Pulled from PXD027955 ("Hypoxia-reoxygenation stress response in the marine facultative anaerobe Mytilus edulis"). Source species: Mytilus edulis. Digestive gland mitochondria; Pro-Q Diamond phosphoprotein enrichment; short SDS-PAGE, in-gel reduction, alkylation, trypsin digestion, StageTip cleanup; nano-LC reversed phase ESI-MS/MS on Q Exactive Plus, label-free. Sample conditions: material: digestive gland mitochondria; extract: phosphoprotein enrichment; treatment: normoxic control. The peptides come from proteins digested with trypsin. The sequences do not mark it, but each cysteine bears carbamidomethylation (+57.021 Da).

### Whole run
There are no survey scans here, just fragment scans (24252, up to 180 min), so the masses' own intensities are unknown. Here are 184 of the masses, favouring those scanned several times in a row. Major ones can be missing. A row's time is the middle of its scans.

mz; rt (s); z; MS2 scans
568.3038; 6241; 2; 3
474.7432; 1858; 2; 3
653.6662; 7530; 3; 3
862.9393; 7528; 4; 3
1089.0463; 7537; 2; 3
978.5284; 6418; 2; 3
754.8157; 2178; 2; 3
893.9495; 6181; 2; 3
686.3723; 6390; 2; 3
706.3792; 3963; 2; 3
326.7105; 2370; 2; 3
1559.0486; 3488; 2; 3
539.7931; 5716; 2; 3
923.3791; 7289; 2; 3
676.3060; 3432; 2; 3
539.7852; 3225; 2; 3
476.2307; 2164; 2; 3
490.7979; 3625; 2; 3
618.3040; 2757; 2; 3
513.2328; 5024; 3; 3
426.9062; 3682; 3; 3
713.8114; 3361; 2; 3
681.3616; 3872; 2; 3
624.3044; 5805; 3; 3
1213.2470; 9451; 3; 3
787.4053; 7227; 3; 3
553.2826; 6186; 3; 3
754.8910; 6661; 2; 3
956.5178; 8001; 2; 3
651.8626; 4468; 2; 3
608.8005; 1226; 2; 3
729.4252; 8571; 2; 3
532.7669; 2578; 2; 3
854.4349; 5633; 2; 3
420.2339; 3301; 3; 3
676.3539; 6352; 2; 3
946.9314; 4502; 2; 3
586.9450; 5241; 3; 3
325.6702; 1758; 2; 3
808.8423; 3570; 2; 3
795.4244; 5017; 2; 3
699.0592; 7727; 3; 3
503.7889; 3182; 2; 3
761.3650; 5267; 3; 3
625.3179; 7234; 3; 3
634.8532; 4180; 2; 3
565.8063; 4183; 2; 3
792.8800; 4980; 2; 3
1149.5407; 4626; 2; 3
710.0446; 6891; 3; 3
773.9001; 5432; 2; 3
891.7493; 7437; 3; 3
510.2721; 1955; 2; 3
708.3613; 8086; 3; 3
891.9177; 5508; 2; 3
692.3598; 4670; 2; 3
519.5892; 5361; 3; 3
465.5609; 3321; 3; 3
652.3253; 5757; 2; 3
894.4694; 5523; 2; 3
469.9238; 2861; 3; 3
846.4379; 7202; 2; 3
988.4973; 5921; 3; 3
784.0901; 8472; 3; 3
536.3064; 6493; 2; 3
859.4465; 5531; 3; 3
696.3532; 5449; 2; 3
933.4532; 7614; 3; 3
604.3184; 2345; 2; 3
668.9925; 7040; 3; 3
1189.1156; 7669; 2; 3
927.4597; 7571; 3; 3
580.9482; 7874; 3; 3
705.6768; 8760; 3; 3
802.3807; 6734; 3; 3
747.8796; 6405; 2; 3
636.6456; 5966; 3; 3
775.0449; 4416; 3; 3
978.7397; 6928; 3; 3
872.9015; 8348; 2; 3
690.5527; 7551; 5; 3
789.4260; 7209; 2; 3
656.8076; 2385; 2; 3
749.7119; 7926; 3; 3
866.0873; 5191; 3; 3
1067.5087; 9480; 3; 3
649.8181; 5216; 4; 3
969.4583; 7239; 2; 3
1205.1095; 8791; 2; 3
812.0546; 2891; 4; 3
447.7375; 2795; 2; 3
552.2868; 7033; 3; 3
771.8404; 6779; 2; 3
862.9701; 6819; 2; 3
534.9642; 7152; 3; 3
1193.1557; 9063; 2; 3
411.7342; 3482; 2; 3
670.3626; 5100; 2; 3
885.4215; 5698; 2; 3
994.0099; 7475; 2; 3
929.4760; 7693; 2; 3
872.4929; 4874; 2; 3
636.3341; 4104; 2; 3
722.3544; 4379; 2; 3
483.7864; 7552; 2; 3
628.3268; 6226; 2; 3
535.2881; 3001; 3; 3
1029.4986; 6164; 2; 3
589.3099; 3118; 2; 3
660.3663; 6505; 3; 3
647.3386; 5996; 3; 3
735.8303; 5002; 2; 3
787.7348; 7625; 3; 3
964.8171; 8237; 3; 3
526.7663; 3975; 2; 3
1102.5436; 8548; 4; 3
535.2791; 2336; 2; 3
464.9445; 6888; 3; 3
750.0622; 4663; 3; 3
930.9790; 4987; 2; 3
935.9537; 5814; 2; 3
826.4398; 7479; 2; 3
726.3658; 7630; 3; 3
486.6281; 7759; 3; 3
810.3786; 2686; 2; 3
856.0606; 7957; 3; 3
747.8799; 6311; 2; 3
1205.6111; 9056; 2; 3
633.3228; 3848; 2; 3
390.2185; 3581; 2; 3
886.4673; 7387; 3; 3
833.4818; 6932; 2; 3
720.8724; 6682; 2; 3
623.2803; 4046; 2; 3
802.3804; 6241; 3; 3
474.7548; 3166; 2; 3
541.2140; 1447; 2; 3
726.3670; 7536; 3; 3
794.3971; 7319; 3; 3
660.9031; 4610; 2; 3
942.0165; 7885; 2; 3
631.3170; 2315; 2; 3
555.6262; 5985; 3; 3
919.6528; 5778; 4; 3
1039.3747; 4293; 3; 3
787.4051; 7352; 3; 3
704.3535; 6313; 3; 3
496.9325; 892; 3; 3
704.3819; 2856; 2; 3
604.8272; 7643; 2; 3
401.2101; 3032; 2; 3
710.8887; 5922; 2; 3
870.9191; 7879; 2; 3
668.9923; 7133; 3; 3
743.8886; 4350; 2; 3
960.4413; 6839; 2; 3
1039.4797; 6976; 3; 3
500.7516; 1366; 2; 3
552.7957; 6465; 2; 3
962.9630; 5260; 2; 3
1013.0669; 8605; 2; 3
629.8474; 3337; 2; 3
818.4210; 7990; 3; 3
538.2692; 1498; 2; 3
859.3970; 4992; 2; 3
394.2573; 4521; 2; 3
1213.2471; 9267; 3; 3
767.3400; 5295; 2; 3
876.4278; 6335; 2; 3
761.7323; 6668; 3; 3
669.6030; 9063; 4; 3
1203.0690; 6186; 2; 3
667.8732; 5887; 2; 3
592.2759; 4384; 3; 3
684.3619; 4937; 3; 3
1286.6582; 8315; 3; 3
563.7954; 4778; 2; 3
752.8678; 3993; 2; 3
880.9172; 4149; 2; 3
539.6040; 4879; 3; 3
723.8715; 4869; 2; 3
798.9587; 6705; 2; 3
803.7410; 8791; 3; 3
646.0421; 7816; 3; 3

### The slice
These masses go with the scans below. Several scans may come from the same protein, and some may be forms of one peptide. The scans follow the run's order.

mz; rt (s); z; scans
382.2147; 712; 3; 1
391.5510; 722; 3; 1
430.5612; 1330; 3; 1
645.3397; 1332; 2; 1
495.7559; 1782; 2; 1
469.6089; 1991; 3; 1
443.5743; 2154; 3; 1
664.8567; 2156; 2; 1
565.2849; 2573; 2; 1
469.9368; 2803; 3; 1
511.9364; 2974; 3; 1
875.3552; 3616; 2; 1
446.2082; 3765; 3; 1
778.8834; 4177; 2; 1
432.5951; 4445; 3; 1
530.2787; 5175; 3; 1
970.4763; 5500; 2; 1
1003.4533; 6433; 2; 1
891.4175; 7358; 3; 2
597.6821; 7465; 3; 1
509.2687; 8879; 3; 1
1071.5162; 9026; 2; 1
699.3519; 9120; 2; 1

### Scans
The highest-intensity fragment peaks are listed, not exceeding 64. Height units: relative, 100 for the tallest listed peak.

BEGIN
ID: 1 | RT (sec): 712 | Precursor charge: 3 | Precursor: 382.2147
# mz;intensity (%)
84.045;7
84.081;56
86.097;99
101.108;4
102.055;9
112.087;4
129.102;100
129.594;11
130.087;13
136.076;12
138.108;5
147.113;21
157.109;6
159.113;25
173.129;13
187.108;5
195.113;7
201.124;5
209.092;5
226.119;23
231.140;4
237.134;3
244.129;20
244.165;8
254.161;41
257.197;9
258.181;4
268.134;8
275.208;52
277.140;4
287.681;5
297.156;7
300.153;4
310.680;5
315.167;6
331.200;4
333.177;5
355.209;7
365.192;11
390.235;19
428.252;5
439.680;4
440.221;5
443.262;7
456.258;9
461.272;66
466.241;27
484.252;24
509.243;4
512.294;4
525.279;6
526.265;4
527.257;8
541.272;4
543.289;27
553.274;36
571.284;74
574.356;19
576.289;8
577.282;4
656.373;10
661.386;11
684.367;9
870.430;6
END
Rank 1: RPETSLADKK (near certain)
Source protein: SHSP domain-containing protein (MEDL_36713, A0A8S3SYN5)
Ions assigned:
| m/z | ion |
|---|---|
| 147.113 | y1+ |
| 275.208 | y2+ |
| 138.108 | y2++ |
| 390.235 | y3+ |
| 461.272 | y4+ |
| 231.140 | y4++ |
| 574.356 | y5+ |
| 287.681 | y5++ |
| 661.386 | y6+ |
| 331.200 | y6++ |
| 254.161 | b2+ |
| 484.252 | b4+ |
| 571.284 | b5+ |
| 684.367 | b6+ |
| 870.430 | b8+ |
| 129.102 | y1-H2O+ |
| 130.087 | y1-NH3+ |
| 257.197 | y2-H2O+ |
| 258.181 | y2-NH3+ |
| 129.594 | y2-NH3++ |
| 187.108 | y3-NH3++ |
| 443.262 | y4-H2O+ |
| 237.134 | b2-NH3+ |
| 365.192 | b3-H2O+ |
| 466.241 | b4-H2O+ |
| 553.274 | b5-H2O+ |
| 277.140 | b5-H2O++ |
| 355.209 | a3+ |
| 456.258 | a4+ |
| 543.289 | a5+ |
| 656.373 | a6+ |
| 173.129 | internal SL-CO |
| 201.124 | internal SL |
| 244.129 | internal DK |
| 300.153 | internal LAD |
| 315.167 | internal ADK |
| 428.252 | internal LADK |
| 84.045 | imm(E-H2O) |
| 84.081 | imm(K-NH3) |
| 86.097 | imm(L/I) |
| 101.108 | imm(K) |
| 102.055 | imm(E) |
| 112.087 | imm(R-NH3) |

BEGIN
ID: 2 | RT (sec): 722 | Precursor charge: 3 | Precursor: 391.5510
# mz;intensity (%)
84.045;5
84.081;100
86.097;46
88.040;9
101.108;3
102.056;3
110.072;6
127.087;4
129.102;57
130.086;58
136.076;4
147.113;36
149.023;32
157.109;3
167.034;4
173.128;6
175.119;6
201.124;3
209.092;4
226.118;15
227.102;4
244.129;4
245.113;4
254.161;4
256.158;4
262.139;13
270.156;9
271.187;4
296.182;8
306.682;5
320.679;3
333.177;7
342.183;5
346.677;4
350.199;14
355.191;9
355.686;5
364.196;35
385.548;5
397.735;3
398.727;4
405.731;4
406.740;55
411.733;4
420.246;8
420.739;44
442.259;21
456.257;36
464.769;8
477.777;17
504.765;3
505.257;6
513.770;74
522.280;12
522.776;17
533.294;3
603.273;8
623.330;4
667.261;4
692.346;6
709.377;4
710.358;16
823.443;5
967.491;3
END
Rank 1: RRPETSLADK (near certain)
Source protein: SHSP domain-containing protein (MEDL_36713, A0A8S3SYN5)
Ions assigned:
| m/z | ion |
|---|---|
| 147.113 | y1+ |
| 262.139 | y2+ |
| 333.177 | y3+ |
| 533.294 | y5+ |
| 157.109 | b2++ |
| 270.156 | b4++ |
| 320.679 | b5++ |
| 364.196 | b6++ |
| 420.739 | b7++ |
| 456.257 | b8++ |
| 513.770 | b9++ |
| 129.102 | y1-H2O+ |
| 130.086 | y1-NH3+ |
| 244.129 | y2-H2O+ |
| 245.113 | y2-NH3+ |
| 296.182 | b2-NH3+ |
| 522.280 | b4-NH3+ |
| 623.330 | b5-NH3+ |
| 709.377 | b6-H2O+ |
| 710.358 | b6-NH3+ |
| 355.191 | b6-H2O++ |
| 355.686 | b6-NH3++ |
| 823.443 | b7-NH3+ |
| 411.733 | b7-H2O++ |
| 504.765 | b9-H2O++ |
| 505.257 | b9-NH3++ |
| 385.548 | p-H2O+++ |
| 173.128 | internal SL-CO |
| 201.124 | internal SL |
| 209.092 | internal PE-H2O |
| 227.102 | internal PE |
| 254.161 | internal RP |
| 84.045 | imm(E-H2O) |
| 84.081 | imm(K-NH3) |
| 86.097 | imm(L/I) |
| 88.040 | imm(D) |
| 101.108 | imm(K) |
| 102.056 | imm(E) |

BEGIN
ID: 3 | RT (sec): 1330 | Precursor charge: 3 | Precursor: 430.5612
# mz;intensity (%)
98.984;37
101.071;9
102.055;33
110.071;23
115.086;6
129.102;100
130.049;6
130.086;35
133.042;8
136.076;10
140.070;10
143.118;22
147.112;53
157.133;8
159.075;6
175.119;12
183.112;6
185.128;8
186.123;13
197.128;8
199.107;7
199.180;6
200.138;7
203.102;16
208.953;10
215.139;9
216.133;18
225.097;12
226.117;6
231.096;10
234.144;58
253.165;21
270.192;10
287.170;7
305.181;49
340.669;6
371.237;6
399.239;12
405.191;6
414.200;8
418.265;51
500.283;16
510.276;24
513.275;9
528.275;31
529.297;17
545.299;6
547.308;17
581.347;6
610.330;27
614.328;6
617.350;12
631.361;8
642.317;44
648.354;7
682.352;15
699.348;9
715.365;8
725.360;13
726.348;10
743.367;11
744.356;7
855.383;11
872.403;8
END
Rank 1: LREENTELASK (near certain)
Source protein: Beta-taxilin,Alpha-taxilin,Gamma-taxilin (MEDL_14072, A0A8S3QV05)
Ions assigned:
| m/z | ion |
|---|---|
| 147.112 | y1+ |
| 234.144 | y2+ |
| 305.181 | y3+ |
| 418.265 | y4+ |
| 547.308 | y5+ |
| 648.354 | y6+ |
| 270.192 | b2+ |
| 528.275 | b4+ |
| 642.317 | b5+ |
| 743.367 | b6+ |
| 872.403 | b7+ |
| 129.102 | y1-H2O+ |
| 130.086 | y1-NH3+ |
| 216.133 | y2-H2O+ |
| 287.170 | y3-H2O+ |
| 529.297 | y5-H2O+ |
| 253.165 | b2-NH3+ |
| 725.360 | b6-H2O+ |
| 855.383 | b7-NH3+ |
| 371.237 | a3+ |
| 500.283 | a4+ |
| 614.328 | a5+ |
| 157.133 | internal LA-CO |
| 159.075 | internal AS |
| 185.128 | internal LA |
| 203.102 | internal TE-CO |
| 231.096 | internal TE |
| 102.055 | imm(E) |

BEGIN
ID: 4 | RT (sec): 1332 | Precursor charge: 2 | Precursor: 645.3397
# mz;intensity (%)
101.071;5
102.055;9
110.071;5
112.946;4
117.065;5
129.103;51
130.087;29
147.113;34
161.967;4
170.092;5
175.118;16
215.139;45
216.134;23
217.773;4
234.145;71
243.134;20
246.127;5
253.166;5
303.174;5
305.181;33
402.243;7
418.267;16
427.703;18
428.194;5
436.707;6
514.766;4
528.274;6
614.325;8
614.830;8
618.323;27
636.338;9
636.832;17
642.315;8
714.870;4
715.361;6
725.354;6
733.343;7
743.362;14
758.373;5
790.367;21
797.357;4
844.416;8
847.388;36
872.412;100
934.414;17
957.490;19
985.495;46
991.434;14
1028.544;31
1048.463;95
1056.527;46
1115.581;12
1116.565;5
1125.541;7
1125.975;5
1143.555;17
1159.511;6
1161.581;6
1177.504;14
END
The same neutral mass as scan 3, in a different charge state and at about the same time. The peaks in common include scan 3's b4+, b5+, b6+, b7+, y1+, y2+, y3+ and y4+.
Rank 1: LREENTELASK (near certain)
Source protein: Beta-taxilin,Alpha-taxilin,Gamma-taxilin (MEDL_14072, A0A8S3QV05)
Ions assigned:
| m/z | ion |
|---|---|
| 147.113 | y1+ |
| 234.145 | y2+ |
| 305.181 | y3+ |
| 418.267 | y4+ |
| 528.274 | b4+ |
| 642.315 | b5+ |
| 743.362 | b6+ |
| 872.412 | b7+ |
| 436.707 | b7++ |
| 985.495 | b8+ |
| 1056.527 | b9+ |
| 1143.555 | b10+ |
| 129.103 | y1-H2O+ |
| 130.087 | y1-NH3+ |
| 216.134 | y2-H2O+ |
| 253.166 | b2-NH3+ |
| 725.354 | b6-H2O+ |
| 427.703 | b7-H2O++ |
| 428.194 | b7-NH3++ |
| 1125.541 | b10-H2O+ |
| 614.325 | a5+ |
| 844.416 | a7+ |
| 957.490 | a8+ |
| 636.338 | p-H2O++ |
| 636.832 | p-NH3++ |
| 215.139 | internal EL-CO |
| 243.134 | internal EL |
| 102.055 | imm(E) |

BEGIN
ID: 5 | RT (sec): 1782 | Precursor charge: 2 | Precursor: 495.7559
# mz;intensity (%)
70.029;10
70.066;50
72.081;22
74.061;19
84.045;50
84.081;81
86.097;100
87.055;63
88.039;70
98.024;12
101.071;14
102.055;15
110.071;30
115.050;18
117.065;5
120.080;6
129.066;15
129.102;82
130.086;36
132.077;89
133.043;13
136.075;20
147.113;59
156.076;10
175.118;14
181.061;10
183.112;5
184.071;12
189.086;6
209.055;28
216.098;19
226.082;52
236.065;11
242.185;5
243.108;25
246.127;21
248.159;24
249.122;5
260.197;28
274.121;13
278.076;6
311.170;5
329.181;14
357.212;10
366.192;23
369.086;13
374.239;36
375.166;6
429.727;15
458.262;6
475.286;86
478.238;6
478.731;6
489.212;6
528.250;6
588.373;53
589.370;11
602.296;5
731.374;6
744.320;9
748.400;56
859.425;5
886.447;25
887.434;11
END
Rank 1: NQCITNLK (near certain)
Source protein: Heat shock protein 88,97 kDa heat shock protein,Heat shock protein 105 kDa,Heat shock protein 110,Heat shock 70 kDa protein 4L,Heat shock 70 kDa protein 16,Heat shock 70 kDa protein 4 (MEDL_38161, A0A8S3T7F8)
Ions assigned:
| m/z | ion |
|---|---|
| 147.113 | y1+ |
| 260.197 | y2+ |
| 374.239 | y3+ |
| 475.286 | y4+ |
| 588.373 | y5+ |
| 748.400 | y6+ |
| 243.108 | b2+ |
| 129.102 | y1-H2O+ |
| 130.086 | y1-NH3+ |
| 242.185 | y2-H2O+ |
| 357.212 | y3-NH3+ |
| 458.262 | y4-NH3+ |
| 731.374 | y6-NH3+ |
| 366.192 | y6-NH3++ |
| 859.425 | y7-NH3+ |
| 429.727 | y7-H2O++ |
| 226.082 | b2-NH3+ |
| 87.055 | a1+ |
| 216.098 | internal TN |
| 246.127 | internal CI-CO |
| 274.121 | internal CI |
| 311.170 | internal ITN-H2O |
| 329.181 | internal ITN |
| 375.166 | internal CIT |
| 489.212 | internal CITN |
| 74.061 | imm(T) |
| 84.045 | imm(Q-NH3) |
| 84.081 | imm(K-NH3) |
| 86.097 | imm(L/I) |
| 101.071 | imm(Q) |
| 133.043 | imm(C(cam)) |

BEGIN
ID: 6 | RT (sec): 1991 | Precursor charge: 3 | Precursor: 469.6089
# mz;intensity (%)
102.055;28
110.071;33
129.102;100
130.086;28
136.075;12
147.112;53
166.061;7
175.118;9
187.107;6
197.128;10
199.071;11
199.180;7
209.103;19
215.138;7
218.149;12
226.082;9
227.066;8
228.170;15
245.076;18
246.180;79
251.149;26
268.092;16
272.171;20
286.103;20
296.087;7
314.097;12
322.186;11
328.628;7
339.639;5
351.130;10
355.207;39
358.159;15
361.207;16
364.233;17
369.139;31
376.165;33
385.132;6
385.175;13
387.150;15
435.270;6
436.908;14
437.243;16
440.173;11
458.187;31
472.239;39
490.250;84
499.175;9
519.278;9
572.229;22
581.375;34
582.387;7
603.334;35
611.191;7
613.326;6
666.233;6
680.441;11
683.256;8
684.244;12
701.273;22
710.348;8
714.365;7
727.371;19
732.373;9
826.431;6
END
Rank 1: VKVDNGNVIIHAK (near certain)
Source protein: SHSP domain-containing protein (MEDL_36713, A0A8S3SYN5)
Ions assigned:
| m/z | ion |
|---|---|
| 147.112 | y1+ |
| 218.149 | y2+ |
| 355.207 | y3+ |
| 581.375 | y5+ |
| 680.441 | y6+ |
| 228.170 | b2+ |
| 613.326 | b6+ |
| 727.371 | b7+ |
| 826.431 | b8+ |
| 129.102 | y1-H2O+ |
| 130.086 | y1-NH3+ |
| 710.348 | b7-NH3+ |
| 322.186 | internal IHA |
| 364.233 | internal IIH |
| 435.270 | internal IIHA |
| 110.071 | imm(H) |

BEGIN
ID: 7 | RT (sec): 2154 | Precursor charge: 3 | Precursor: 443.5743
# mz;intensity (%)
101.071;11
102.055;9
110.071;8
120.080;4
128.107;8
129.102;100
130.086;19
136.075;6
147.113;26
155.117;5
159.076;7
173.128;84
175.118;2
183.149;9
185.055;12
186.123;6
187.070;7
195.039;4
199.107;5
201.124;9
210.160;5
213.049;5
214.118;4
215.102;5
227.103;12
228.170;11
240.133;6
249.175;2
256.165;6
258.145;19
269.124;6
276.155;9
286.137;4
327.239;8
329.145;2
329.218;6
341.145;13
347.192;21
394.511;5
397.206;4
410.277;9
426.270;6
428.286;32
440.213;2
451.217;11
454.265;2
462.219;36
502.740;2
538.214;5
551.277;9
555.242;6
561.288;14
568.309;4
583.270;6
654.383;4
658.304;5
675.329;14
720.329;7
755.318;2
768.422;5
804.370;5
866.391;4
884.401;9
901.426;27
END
Rank 1: TVKVPENVDAEK (near certain)
Source protein: SHSP domain-containing protein (MEDL_36713, A0A8S3SYN5)
Ions assigned:
| m/z | ion |
|---|---|
| 147.113 | y1+ |
| 276.155 | y2+ |
| 347.192 | y3+ |
| 462.219 | y4+ |
| 561.288 | y5+ |
| 675.329 | y6+ |
| 804.370 | y7+ |
| 901.426 | y8+ |
| 451.217 | y8++ |
| 201.124 | b2+ |
| 329.218 | b3+ |
| 428.286 | b4+ |
| 654.383 | b6+ |
| 768.422 | b7+ |
| 129.102 | y1-H2O+ |
| 130.086 | y1-NH3+ |
| 258.145 | y2-H2O+ |
| 658.304 | y6-NH3+ |
| 884.401 | y8-NH3+ |
| 410.277 | b4-H2O+ |
| 173.128 | a2+ |
| 159.076 | internal DA-CO |
| 186.123 | internal NV-CO |
| 187.070 | internal DA |
| 199.107 | internal PE-CO |
| 214.118 | internal NV |
| 215.102 | internal VD |
| 227.103 | internal PE |
| 228.170 | internal VK |
| 286.137 | internal VDA |
| 327.239 | internal VKV |
| 329.145 | internal NVD |
| 341.145 | internal PEN |
| 440.213 | internal VPEN |
| 454.265 | internal KVPE |
| 555.242 | internal PENVD |
| 102.055 | imm(E) |

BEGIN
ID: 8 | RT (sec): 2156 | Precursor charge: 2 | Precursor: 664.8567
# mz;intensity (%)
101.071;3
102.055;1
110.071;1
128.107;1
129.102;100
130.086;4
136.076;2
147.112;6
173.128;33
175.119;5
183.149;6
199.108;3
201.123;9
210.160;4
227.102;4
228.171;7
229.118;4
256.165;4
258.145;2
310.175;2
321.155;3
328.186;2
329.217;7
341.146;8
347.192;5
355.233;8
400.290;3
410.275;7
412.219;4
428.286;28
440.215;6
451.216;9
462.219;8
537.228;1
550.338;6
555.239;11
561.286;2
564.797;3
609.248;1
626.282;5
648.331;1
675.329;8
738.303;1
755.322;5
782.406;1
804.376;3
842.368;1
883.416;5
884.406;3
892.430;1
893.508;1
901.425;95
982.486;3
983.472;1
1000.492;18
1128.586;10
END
The same neutral mass as scan 7, in a different charge state and at about the same time. The peaks in common include scan 7's y1+, y3+, y4+, y5+, y6+, y7+, y8+ and y8++.
Rank 1: TVKVPENVDAEK (near certain)
Source protein: SHSP domain-containing protein (MEDL_36713, A0A8S3SYN5)
Ions assigned:
| m/z | ion |
|---|---|
| 147.112 | y1+ |
| 347.192 | y3+ |
| 462.219 | y4+ |
| 561.286 | y5+ |
| 675.329 | y6+ |
| 804.376 | y7+ |
| 901.425 | y8+ |
| 451.216 | y8++ |
| 1000.492 | y9+ |
| 1128.586 | y10+ |
| 564.797 | y10++ |
| 201.123 | b2+ |
| 329.217 | b3+ |
| 428.286 | b4+ |
| 129.102 | y1-H2O+ |
| 130.086 | y1-NH3+ |
| 258.145 | y2-H2O+ |
| 883.416 | y8-H2O+ |
| 884.406 | y8-NH3+ |
| 982.486 | y9-H2O+ |
| 983.472 | y9-NH3+ |
| 410.275 | b4-H2O+ |
| 173.128 | a2+ |
| 400.290 | a4+ |
| 199.108 | internal PE-CO |
| 227.102 | internal PE |
| 228.171 | internal VK |
| 341.146 | internal PEN |
| 440.215 | internal VPEN |
| 555.239 | internal PENVD |
| 102.055 | imm(E) |

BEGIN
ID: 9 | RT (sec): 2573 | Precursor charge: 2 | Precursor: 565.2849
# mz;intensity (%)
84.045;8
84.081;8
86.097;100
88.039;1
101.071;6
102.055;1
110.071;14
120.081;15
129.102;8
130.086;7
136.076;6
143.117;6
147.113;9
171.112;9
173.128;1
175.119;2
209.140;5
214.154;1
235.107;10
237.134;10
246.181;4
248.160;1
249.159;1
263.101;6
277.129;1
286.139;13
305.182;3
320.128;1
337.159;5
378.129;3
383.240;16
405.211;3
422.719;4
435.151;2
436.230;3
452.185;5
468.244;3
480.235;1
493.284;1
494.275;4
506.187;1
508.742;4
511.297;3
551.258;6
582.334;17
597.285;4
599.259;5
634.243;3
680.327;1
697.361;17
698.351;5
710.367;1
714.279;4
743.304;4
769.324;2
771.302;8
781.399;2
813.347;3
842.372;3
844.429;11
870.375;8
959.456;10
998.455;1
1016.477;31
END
Rank 1: IGDFDAQHVK (near certain)
Source protein: SHSP domain-containing protein (MEDL_36713, A0A8S3SYN5)
Ions assigned:
| m/z | ion |
|---|---|
| 147.113 | y1+ |
| 246.181 | y2+ |
| 383.240 | y3+ |
| 511.297 | y4+ |
| 582.334 | y5+ |
| 697.361 | y6+ |
| 844.429 | y7+ |
| 422.719 | y7++ |
| 959.456 | y8+ |
| 480.235 | y8++ |
| 1016.477 | y9+ |
| 508.742 | y9++ |
| 171.112 | b2+ |
| 286.139 | b3+ |
| 129.102 | y1-H2O+ |
| 130.086 | y1-NH3+ |
| 493.284 | y4-H2O+ |
| 494.275 | y4-NH3+ |
| 143.117 | a2+ |
| 209.140 | internal HV-CO |
| 235.107 | internal DF-CO |
| 237.134 | internal HV |
| 263.101 | internal DF |
| 337.159 | internal AQH |
| 378.129 | internal DFD |
| 435.151 | internal GDFD |
| 436.230 | internal AQHV |
| 452.185 | internal DAQH |
| 84.045 | imm(Q-NH3) |
| 84.081 | imm(K-NH3) |
| 86.097 | imm(L/I) |
| 88.039 | imm(D) |
| 101.071 | imm(Q) |
| 110.071 | imm(H) |
| 120.081 | imm(F) |

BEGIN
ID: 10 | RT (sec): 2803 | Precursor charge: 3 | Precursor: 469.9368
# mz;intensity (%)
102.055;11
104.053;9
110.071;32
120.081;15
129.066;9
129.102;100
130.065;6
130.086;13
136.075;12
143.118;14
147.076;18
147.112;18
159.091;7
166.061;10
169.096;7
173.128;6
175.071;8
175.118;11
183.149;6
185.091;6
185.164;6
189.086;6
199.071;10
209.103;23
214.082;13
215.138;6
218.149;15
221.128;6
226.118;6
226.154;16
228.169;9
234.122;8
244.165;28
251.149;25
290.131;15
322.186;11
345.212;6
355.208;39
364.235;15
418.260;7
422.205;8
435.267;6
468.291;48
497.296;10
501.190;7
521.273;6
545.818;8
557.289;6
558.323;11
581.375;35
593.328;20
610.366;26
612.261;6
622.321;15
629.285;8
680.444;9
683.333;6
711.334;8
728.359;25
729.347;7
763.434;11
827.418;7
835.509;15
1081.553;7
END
Compared with scan 6, this peptide measures about 0.98 Da heavier. The peaks in common include that scan's b2+, y1+, y2+, y3+, y5+ and y6+. Moved by the same mass: that scan's b7+ to 728.359, b8+ to 827.418.
Rank 1: VKVDN(deam)GNVIIHAK (very likely)
Source protein: SHSP domain-containing protein (MEDL_36713, A0A8S3SYN5)
Ions assigned:
| m/z | ion |
|---|---|
| 147.112 | y1+ |
| 218.149 | y2+ |
| 355.208 | y3+ |
| 468.291 | y4+ |
| 581.375 | y5+ |
| 680.444 | y6+ |
| 1081.553 | y10+ |
| 228.169 | b2+ |
| 557.289 | b5+ |
| 728.359 | b7+ |
| 827.418 | b8+ |
| 129.102 | y1-H2O+ |
| 130.086 | y1-NH3+ |
| 711.334 | b7-NH3+ |
| 322.186 | internal IHA |
| 364.235 | internal IIH |
| 435.267 | internal IIHA |
| 110.071 | imm(H) |

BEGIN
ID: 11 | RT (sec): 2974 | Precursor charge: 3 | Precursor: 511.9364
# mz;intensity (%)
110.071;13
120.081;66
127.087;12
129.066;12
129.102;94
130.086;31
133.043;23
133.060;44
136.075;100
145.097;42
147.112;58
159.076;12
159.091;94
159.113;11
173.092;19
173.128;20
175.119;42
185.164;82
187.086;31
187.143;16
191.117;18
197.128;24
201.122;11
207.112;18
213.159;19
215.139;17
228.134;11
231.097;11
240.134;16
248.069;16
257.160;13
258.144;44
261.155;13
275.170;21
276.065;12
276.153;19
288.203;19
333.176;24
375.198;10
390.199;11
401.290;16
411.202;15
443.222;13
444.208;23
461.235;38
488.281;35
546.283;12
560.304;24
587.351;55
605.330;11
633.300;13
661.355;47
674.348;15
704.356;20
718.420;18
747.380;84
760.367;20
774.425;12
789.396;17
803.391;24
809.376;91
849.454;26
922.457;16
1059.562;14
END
Rank 1: VSCKDGILTVQGEK (near certain)
Source protein: SHSP domain-containing protein (MEDL_36713, A0A8S3SYN5)
Ions assigned:
| m/z | ion |
|---|---|
| 147.112 | y1+ |
| 276.153 | y2+ |
| 333.176 | y3+ |
| 461.235 | y4+ |
| 560.304 | y5+ |
| 661.355 | y6+ |
| 774.425 | y7+ |
| 1059.562 | y10+ |
| 674.348 | y12++ |
| 760.367 | b7+ |
| 129.102 | y1-H2O+ |
| 130.086 | y1-NH3+ |
| 258.144 | y2-H2O+ |
| 443.222 | y4-H2O+ |
| 444.208 | y4-NH3+ |
| 159.113 | a2+ |
| 133.043 | imm(C(cam)) |

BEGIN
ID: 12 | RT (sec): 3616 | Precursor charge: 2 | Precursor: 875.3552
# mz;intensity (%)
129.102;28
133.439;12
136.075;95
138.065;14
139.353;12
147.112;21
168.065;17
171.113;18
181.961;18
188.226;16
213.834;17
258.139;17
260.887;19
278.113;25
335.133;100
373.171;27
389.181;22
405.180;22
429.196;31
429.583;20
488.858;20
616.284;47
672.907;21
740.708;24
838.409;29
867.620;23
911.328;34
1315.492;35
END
Rank 1: no reliable match

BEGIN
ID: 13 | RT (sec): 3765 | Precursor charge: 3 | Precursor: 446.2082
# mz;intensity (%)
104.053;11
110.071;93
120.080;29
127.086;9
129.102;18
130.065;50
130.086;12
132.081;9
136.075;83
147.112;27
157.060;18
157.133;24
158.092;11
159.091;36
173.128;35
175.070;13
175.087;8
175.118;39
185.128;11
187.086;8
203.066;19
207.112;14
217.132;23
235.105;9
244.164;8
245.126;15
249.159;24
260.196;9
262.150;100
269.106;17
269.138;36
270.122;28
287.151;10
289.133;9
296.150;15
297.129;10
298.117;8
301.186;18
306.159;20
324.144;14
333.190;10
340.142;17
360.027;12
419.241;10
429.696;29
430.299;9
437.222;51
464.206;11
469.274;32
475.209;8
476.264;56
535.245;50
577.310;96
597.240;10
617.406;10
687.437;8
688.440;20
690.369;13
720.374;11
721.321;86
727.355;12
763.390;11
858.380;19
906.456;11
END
Rank 1: IYAMHWASDSR (near certain)
Source protein: Guanine nucleotide-binding protein subunit beta (MEDL_43273, A0A8S3TNI9)
Ions assigned:
| m/z | ion |
|---|---|
| 175.118 | y1+ |
| 262.150 | y2+ |
| 464.206 | y4+ |
| 535.245 | y5+ |
| 721.321 | y6+ |
| 858.380 | y7+ |
| 429.696 | y7++ |
| 158.092 | y1-NH3+ |
| 245.126 | y2-NH3+ |
| 249.159 | a2+ |
| 340.142 | internal AMH |
| 104.053 | imm(M) |
| 110.071 | imm(H) |
| 136.075 | imm(Y) |
| 159.091 | imm(W) |

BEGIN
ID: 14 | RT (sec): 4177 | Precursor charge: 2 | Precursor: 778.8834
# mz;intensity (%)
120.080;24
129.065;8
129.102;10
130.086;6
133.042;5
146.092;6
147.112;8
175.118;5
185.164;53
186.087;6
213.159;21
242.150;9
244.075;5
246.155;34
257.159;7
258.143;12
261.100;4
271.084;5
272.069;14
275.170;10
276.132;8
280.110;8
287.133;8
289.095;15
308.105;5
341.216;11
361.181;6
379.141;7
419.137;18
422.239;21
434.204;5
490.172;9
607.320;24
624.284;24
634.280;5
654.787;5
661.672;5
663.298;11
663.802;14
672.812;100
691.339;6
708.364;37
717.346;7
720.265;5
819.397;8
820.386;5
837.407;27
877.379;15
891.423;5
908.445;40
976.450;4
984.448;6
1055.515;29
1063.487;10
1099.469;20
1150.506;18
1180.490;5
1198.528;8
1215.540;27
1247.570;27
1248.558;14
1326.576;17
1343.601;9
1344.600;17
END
Rank 1: VLPPSSVCQLDDAR (very likely)
Source protein: Pituitary tumor-transforming gene 1 protein-interacting protein (MEDL_27619, A0A8S3S9U0)
Ions assigned:
| m/z | ion |
|---|---|
| 175.118 | y1+ |
| 246.155 | y2+ |
| 361.181 | y3+ |
| 717.346 | y6+ |
| 877.379 | y7+ |
| 976.450 | y8+ |
| 1063.487 | y9+ |
| 1150.506 | y10+ |
| 1247.570 | y11+ |
| 624.284 | y11++ |
| 672.812 | y12++ |
| 213.159 | b2+ |
| 663.802 | y12-H2O++ |
| 185.164 | a2+ |
| 133.042 | imm(C(cam)) |
Probable second peptide in the scan: VIQCFAETGQFQK [z=2] - y1+ 147.112, y2+ 275.170, b3+ 341.216, y3+ 422.239, y5+ 607.320, y6+ 708.364, y7+ 837.407, y8+ 908.445, y9+ 1055.515, y10+ 1215.540, y11+ 1343.601

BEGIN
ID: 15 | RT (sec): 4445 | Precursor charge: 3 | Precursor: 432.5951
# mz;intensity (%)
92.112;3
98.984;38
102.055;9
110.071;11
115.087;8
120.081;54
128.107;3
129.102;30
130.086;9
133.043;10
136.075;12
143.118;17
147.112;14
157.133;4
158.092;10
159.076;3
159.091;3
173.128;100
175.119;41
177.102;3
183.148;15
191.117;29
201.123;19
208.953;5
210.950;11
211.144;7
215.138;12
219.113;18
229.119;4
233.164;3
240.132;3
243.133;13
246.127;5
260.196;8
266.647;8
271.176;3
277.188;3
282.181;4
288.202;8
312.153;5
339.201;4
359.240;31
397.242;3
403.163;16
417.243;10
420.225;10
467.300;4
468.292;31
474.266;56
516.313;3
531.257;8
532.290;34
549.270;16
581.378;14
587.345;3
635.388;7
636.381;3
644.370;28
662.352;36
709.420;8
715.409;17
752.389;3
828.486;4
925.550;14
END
Rank 1: LEKPLAGIDALR (near certain)
Source protein: Exocyst complex component Sec8 (MEDL_37198, A0A8S3STY9)
Ions assigned:
| m/z | ion |
|---|---|
| 175.119 | y1+ |
| 288.202 | y2+ |
| 359.240 | y3+ |
| 474.266 | y4+ |
| 587.345 | y5+ |
| 644.370 | y6+ |
| 715.409 | y7+ |
| 828.486 | y8+ |
| 925.550 | y9+ |
| 243.133 | b2+ |
| 709.420 | b7+ |
| 158.092 | y1-NH3+ |
| 271.176 | y2-NH3+ |
| 282.181 | b5-H2O++ |
| 215.138 | a2+ |
| 339.201 | internal PLAG |
| 102.055 | imm(E) |

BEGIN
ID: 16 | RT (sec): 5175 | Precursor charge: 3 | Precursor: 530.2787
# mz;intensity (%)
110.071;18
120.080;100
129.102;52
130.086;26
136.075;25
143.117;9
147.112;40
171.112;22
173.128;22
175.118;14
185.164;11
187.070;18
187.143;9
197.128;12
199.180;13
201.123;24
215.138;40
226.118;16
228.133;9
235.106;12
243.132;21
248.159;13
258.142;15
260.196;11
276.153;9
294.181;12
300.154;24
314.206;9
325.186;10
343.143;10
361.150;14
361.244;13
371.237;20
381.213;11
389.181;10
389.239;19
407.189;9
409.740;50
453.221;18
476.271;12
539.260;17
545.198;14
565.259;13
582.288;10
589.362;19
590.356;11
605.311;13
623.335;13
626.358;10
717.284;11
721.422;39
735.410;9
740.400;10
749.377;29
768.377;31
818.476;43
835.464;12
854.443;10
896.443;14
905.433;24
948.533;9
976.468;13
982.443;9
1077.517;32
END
Rank 1: LGELVTAHYEDLTK (near certain)
Source protein: Exocyst complex component Sec8 (MEDL_37198, A0A8S3STY9)
Ions assigned:
| m/z | ion |
|---|---|
| 147.112 | y1+ |
| 248.159 | y2+ |
| 361.244 | y3+ |
| 476.271 | y4+ |
| 605.311 | y5+ |
| 768.377 | y6+ |
| 905.433 | y7+ |
| 453.221 | y7++ |
| 976.468 | y8+ |
| 1077.517 | y9+ |
| 539.260 | y9++ |
| 171.112 | b2+ |
| 300.154 | b3+ |
| 129.102 | y1-H2O+ |
| 130.086 | y1-NH3+ |
| 143.117 | a2+ |
| 314.206 | internal LVT |
| 545.198 | internal HYED |
| 110.071 | imm(H) |
| 136.075 | imm(Y) |

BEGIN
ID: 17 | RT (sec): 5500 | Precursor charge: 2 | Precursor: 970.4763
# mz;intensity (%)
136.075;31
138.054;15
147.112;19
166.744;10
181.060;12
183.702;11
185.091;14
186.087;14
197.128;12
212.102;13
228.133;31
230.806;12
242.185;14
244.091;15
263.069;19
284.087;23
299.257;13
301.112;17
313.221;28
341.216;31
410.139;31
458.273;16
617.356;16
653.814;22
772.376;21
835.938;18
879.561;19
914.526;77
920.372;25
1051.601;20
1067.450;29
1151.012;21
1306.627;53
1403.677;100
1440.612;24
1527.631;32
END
Rank 1: no peptide assigned

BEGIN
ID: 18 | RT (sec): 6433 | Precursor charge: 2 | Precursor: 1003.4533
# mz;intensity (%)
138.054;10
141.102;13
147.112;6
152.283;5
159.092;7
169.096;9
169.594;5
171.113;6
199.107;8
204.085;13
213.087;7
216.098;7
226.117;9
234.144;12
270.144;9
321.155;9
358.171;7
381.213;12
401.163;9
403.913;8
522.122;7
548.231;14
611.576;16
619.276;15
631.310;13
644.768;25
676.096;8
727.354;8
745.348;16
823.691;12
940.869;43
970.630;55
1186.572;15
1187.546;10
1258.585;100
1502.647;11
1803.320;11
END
Rank 1: APTSFDEPSTDINSYFSK (near certain)
Source protein: Exocyst complex component Sec8 (MEDL_37198, A0A8S3STY9)
Ions assigned:
| m/z | ion |
|---|---|
| 147.112 | y1+ |
| 234.144 | y2+ |
| 381.213 | y3+ |
| 631.310 | y5+ |
| 745.348 | y6+ |
| 1258.585 | y11+ |
| 1502.647 | y13+ |
| 169.096 | b2+ |
| 270.144 | b3+ |
| 619.276 | b6+ |
| 141.102 | a2+ |
| 171.113 | internal PT-CO |
| 199.107 | internal PT |
| 401.163 | internal PSTD |
| 548.231 | internal PTSFD |

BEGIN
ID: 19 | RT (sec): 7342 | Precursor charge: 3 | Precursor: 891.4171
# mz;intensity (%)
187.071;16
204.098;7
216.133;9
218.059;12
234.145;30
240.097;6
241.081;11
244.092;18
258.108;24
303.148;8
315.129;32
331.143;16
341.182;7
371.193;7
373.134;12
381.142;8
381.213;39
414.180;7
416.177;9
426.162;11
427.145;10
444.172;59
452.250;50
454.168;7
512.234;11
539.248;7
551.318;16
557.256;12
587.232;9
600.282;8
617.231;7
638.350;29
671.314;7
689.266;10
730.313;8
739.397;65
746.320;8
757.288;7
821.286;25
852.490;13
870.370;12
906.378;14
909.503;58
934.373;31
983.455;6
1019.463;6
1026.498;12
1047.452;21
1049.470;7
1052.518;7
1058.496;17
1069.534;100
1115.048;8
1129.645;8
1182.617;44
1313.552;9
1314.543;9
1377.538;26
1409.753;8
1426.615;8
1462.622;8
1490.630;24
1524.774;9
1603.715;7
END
Rank 1: ADQEIGM(ox)YSHDNIICGITSVAFSK (near certain)
Source protein: Guanine nucleotide-binding protein subunit beta (MEDL_43273, A0A8S3TNI9)
Ions assigned:
| m/z | ion |
|---|---|
| 234.145 | y2+ |
| 381.213 | y3+ |
| 452.250 | y4+ |
| 551.318 | y5+ |
| 638.350 | y6+ |
| 739.397 | y7+ |
| 852.490 | y8+ |
| 909.503 | y9+ |
| 1069.534 | y10+ |
| 1182.617 | y11+ |
| 1409.753 | y13+ |
| 1524.774 | y14+ |
| 1058.496 | y19++ |
| 187.071 | b2+ |
| 315.129 | b3+ |
| 444.172 | b4+ |
| 557.256 | b5+ |
| 1377.538 | b12+ |
| 689.266 | b12++ |
| 1490.630 | b13+ |
| 1603.715 | b14+ |
| 216.133 | y2-H2O+ |
| 1026.498 | y19-CH4SO++ |
| 426.162 | b4-H2O+ |
| 427.145 | b4-NH3+ |
| 539.248 | b5-H2O+ |
| 1426.615 | b13-CH4SO+ |
| 416.177 | a4+ |
| 1462.622 | a13+ |
| 218.059 | internal CG |
| 240.097 | internal QE-H2O |
| 244.092 | internal DQ |
| 258.108 | internal QE |
| 331.143 | internal ICG |
| 371.193 | internal QEI |
| 373.134 | internal DQE |
| 454.168 | internal SHDN |

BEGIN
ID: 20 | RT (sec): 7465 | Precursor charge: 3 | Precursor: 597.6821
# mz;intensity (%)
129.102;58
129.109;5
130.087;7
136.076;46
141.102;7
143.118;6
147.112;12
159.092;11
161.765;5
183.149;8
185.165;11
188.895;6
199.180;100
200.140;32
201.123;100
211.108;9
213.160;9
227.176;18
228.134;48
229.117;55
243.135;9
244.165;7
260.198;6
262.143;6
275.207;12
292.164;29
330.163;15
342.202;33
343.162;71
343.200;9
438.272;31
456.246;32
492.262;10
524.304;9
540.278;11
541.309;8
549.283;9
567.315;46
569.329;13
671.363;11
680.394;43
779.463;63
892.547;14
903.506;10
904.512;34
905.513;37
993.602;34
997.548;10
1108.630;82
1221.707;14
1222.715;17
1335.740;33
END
Rank 1: none found

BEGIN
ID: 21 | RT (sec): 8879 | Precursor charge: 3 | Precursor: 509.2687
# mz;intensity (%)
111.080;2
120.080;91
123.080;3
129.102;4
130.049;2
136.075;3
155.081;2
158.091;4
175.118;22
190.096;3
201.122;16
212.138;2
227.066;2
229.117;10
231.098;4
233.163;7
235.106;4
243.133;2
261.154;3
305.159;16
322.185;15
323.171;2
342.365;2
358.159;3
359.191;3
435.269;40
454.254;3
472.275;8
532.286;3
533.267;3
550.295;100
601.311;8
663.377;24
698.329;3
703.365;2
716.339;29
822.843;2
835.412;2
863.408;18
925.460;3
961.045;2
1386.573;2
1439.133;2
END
Rank 1: KTELEDFIDLFR (near certain)
Source protein: Uncharacterized protein (MEDL_16625, A0A8S3QZ54)
Ions assigned:
| m/z | ion |
|---|---|
| 175.118 | y1+ |
| 322.185 | y2+ |
| 435.269 | y3+ |
| 550.295 | y4+ |
| 663.377 | y5+ |
| 925.460 | y7+ |
| 359.191 | b3+ |
| 472.275 | b4+ |
| 601.311 | b5+ |
| 716.339 | b6+ |
| 863.408 | b7+ |
| 158.091 | y1-NH3+ |
| 305.159 | y2-NH3+ |
| 532.286 | y4-H2O+ |
| 533.267 | y4-NH3+ |
| 212.138 | b2-H2O+ |
| 698.329 | b6-H2O+ |
| 835.412 | a7+ |
| 201.122 | internal ID-CO |
| 229.117 | internal ID |
| 231.098 | internal TE |
| 243.133 | internal EL |
| 358.159 | internal LED |
| 120.080 | imm(F) |

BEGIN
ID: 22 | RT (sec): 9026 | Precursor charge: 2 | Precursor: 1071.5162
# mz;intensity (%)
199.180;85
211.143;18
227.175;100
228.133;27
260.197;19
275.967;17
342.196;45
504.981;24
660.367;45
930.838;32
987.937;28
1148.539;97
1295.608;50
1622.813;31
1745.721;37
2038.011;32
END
Rank 1: LLLGGYDDFN(deam)CNVWDVLK (toss-up) / LLLGGYDDFNCN(deam)VWDVLK (toss-up)
Source protein: Guanine nucleotide-binding protein subunit beta (MEDL_43273, A0A8S3TNI9)
Ions assigned, assuming the first:
| m/z | ion |
|---|---|
| 260.197 | y2+ |
| 660.367 | y5+ |
| 1148.539 | y9+ |
| 1295.608 | y10+ |
| 1745.721 | y14+ |
| 227.175 | b2+ |
| 199.180 | a2+ |
| 228.133 | internal LGG |

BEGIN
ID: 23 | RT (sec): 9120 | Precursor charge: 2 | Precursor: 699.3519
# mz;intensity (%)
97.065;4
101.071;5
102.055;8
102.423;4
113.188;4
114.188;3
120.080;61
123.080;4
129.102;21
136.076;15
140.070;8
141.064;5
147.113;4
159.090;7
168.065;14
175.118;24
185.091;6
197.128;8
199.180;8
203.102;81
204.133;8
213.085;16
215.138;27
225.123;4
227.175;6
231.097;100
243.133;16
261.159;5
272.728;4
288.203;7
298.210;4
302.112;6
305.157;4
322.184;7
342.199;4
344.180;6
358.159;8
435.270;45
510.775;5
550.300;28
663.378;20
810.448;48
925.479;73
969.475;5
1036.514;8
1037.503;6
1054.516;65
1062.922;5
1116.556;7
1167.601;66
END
Against scan 21, the neutral mass is about 128.10 Da lighter. Recurring here: scan 21's y1+, y2+, y3+, y4+, y5+ and y7+. Moved by the same mass: scan 21's b3+ to 231.097 (b2+ here), b4+ to 344.180 (b3+ here).
Rank 1: TELEDFIDLFR (near certain)
Source protein: Uncharacterized protein (MEDL_16625, A0A8S3QZ54)
Ions assigned:
| m/z | ion |
|---|---|
| 175.118 | y1+ |
| 322.184 | y2+ |
| 435.270 | y3+ |
| 550.300 | y4+ |
| 663.378 | y5+ |
| 810.448 | y6+ |
| 925.479 | y7+ |
| 1054.516 | y8+ |
| 1167.601 | y9+ |
| 231.097 | b2+ |
| 344.180 | b3+ |
| 305.157 | y2-NH3+ |
| 1036.514 | y8-H2O+ |
| 213.085 | b2-H2O+ |
| 203.102 | a2+ |
| 215.138 | internal EL-CO |
| 225.123 | internal EL-H2O |
| 243.133 | internal EL |
| 261.159 | internal FI |
| 342.199 | internal IDL |
| 358.159 | internal LED |
| 102.055 | imm(E) |
| 120.080 | imm(F) |

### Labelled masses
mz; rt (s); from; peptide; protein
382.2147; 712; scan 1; RPETSLADKK; SHSP domain-containing protein (A0A8S3SYN5)
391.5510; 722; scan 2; RRPETSLADK; SHSP domain-containing protein (A0A8S3SYN5)
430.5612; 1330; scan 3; LREENTELASK; Beta-taxilin,Alpha-taxilin,Gamma-taxilin (A0A8S3QV05)
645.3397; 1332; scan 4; LREENTELASK; Beta-taxilin,Alpha-taxilin,Gamma-taxilin (A0A8S3QV05)
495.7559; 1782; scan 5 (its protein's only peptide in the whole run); NQCITNLK; Heat shock protein 88,97 kDa heat shock protein,Heat shock protein 105 kDa,Heat shock protein 110,Heat shock 70 kDa protein 4L,Heat shock 70 kDa protein 16,Heat shock 70 kDa protein 4 (A0A8S3T7F8) (rests on one peptide)
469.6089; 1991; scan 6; VKVDNGNVIIHAK; SHSP domain-containing protein (A0A8S3SYN5)
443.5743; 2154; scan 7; TVKVPENVDAEK; SHSP domain-containing protein (A0A8S3SYN5)
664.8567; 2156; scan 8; TVKVPENVDAEK; SHSP domain-containing protein (A0A8S3SYN5)
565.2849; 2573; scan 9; IGDFDAQHVK; SHSP domain-containing protein (A0A8S3SYN5)
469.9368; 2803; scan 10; VKVDN(deam)GNVIIHAK; SHSP domain-containing protein (A0A8S3SYN5)
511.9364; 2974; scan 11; VSCKDGILTVQGEK; SHSP domain-containing protein (A0A8S3SYN5)
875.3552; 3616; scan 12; unlabelled; -
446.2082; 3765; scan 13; IYAMHWASDSR; Guanine nucleotide-binding protein subunit beta (A0A8S3TNI9)
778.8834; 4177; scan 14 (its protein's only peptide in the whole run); VLPPSSVCQLDDAR; Pituitary tumor-transforming gene 1 protein-interacting protein (A0A8S3S9U0) (rests on one peptide)
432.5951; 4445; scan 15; LEKPLAGIDALR; Exocyst complex component Sec8 (A0A8S3STY9)
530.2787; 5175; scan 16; LGELVTAHYEDLTK; Exocyst complex component Sec8 (A0A8S3STY9)
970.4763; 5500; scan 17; unlabelled; -
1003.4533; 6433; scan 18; APTSFDEPSTDINSYFSK; Exocyst complex component Sec8 (A0A8S3STY9)
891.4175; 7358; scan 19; ADQEIGM(ox)YSHDNIICGITSVAFSK; Guanine nucleotide-binding protein subunit beta (A0A8S3TNI9)
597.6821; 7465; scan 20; unlabelled; -
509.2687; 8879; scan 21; KTELEDFIDLFR; Uncharacterized protein (A0A8S3QZ54)
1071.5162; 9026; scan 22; LLLGGYDDFN(deam)CNVWDVLK (site uncertain); Guanine nucleotide-binding protein subunit beta (A0A8S3TNI9)
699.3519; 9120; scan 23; TELEDFIDLFR; Uncharacterized protein (A0A8S3QZ54)

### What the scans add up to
- Scans 1, 2, 6, 7, 8, 9, 10 and 11: 6 peptides of SHSP domain-containing protein (MEDL_36713, A0A8S3SYN5). These scans cover residues 53-63, 70-92, 109-120 and 179-192 of its 247 residues.
- Scans 13, 19 and 22: 3 peptides of Guanine nucleotide-binding protein subunit beta (MEDL_43273, A0A8S3TNI9). These scans cover residues 71-81, 270-293 and 297-314 of its 353 residues.
- Scans 15, 16 and 18: 3 peptides of Exocyst complex component Sec8 (MEDL_37198, A0A8S3STY9). These scans cover residues 56-69, 162-173 and 398-415 of its 558 residues.
- Scans 21 and 23: 2 peptides of Uncharacterized protein (MEDL_16625, A0A8S3QZ54). These scans cover residues 512-523 of its 766 residues.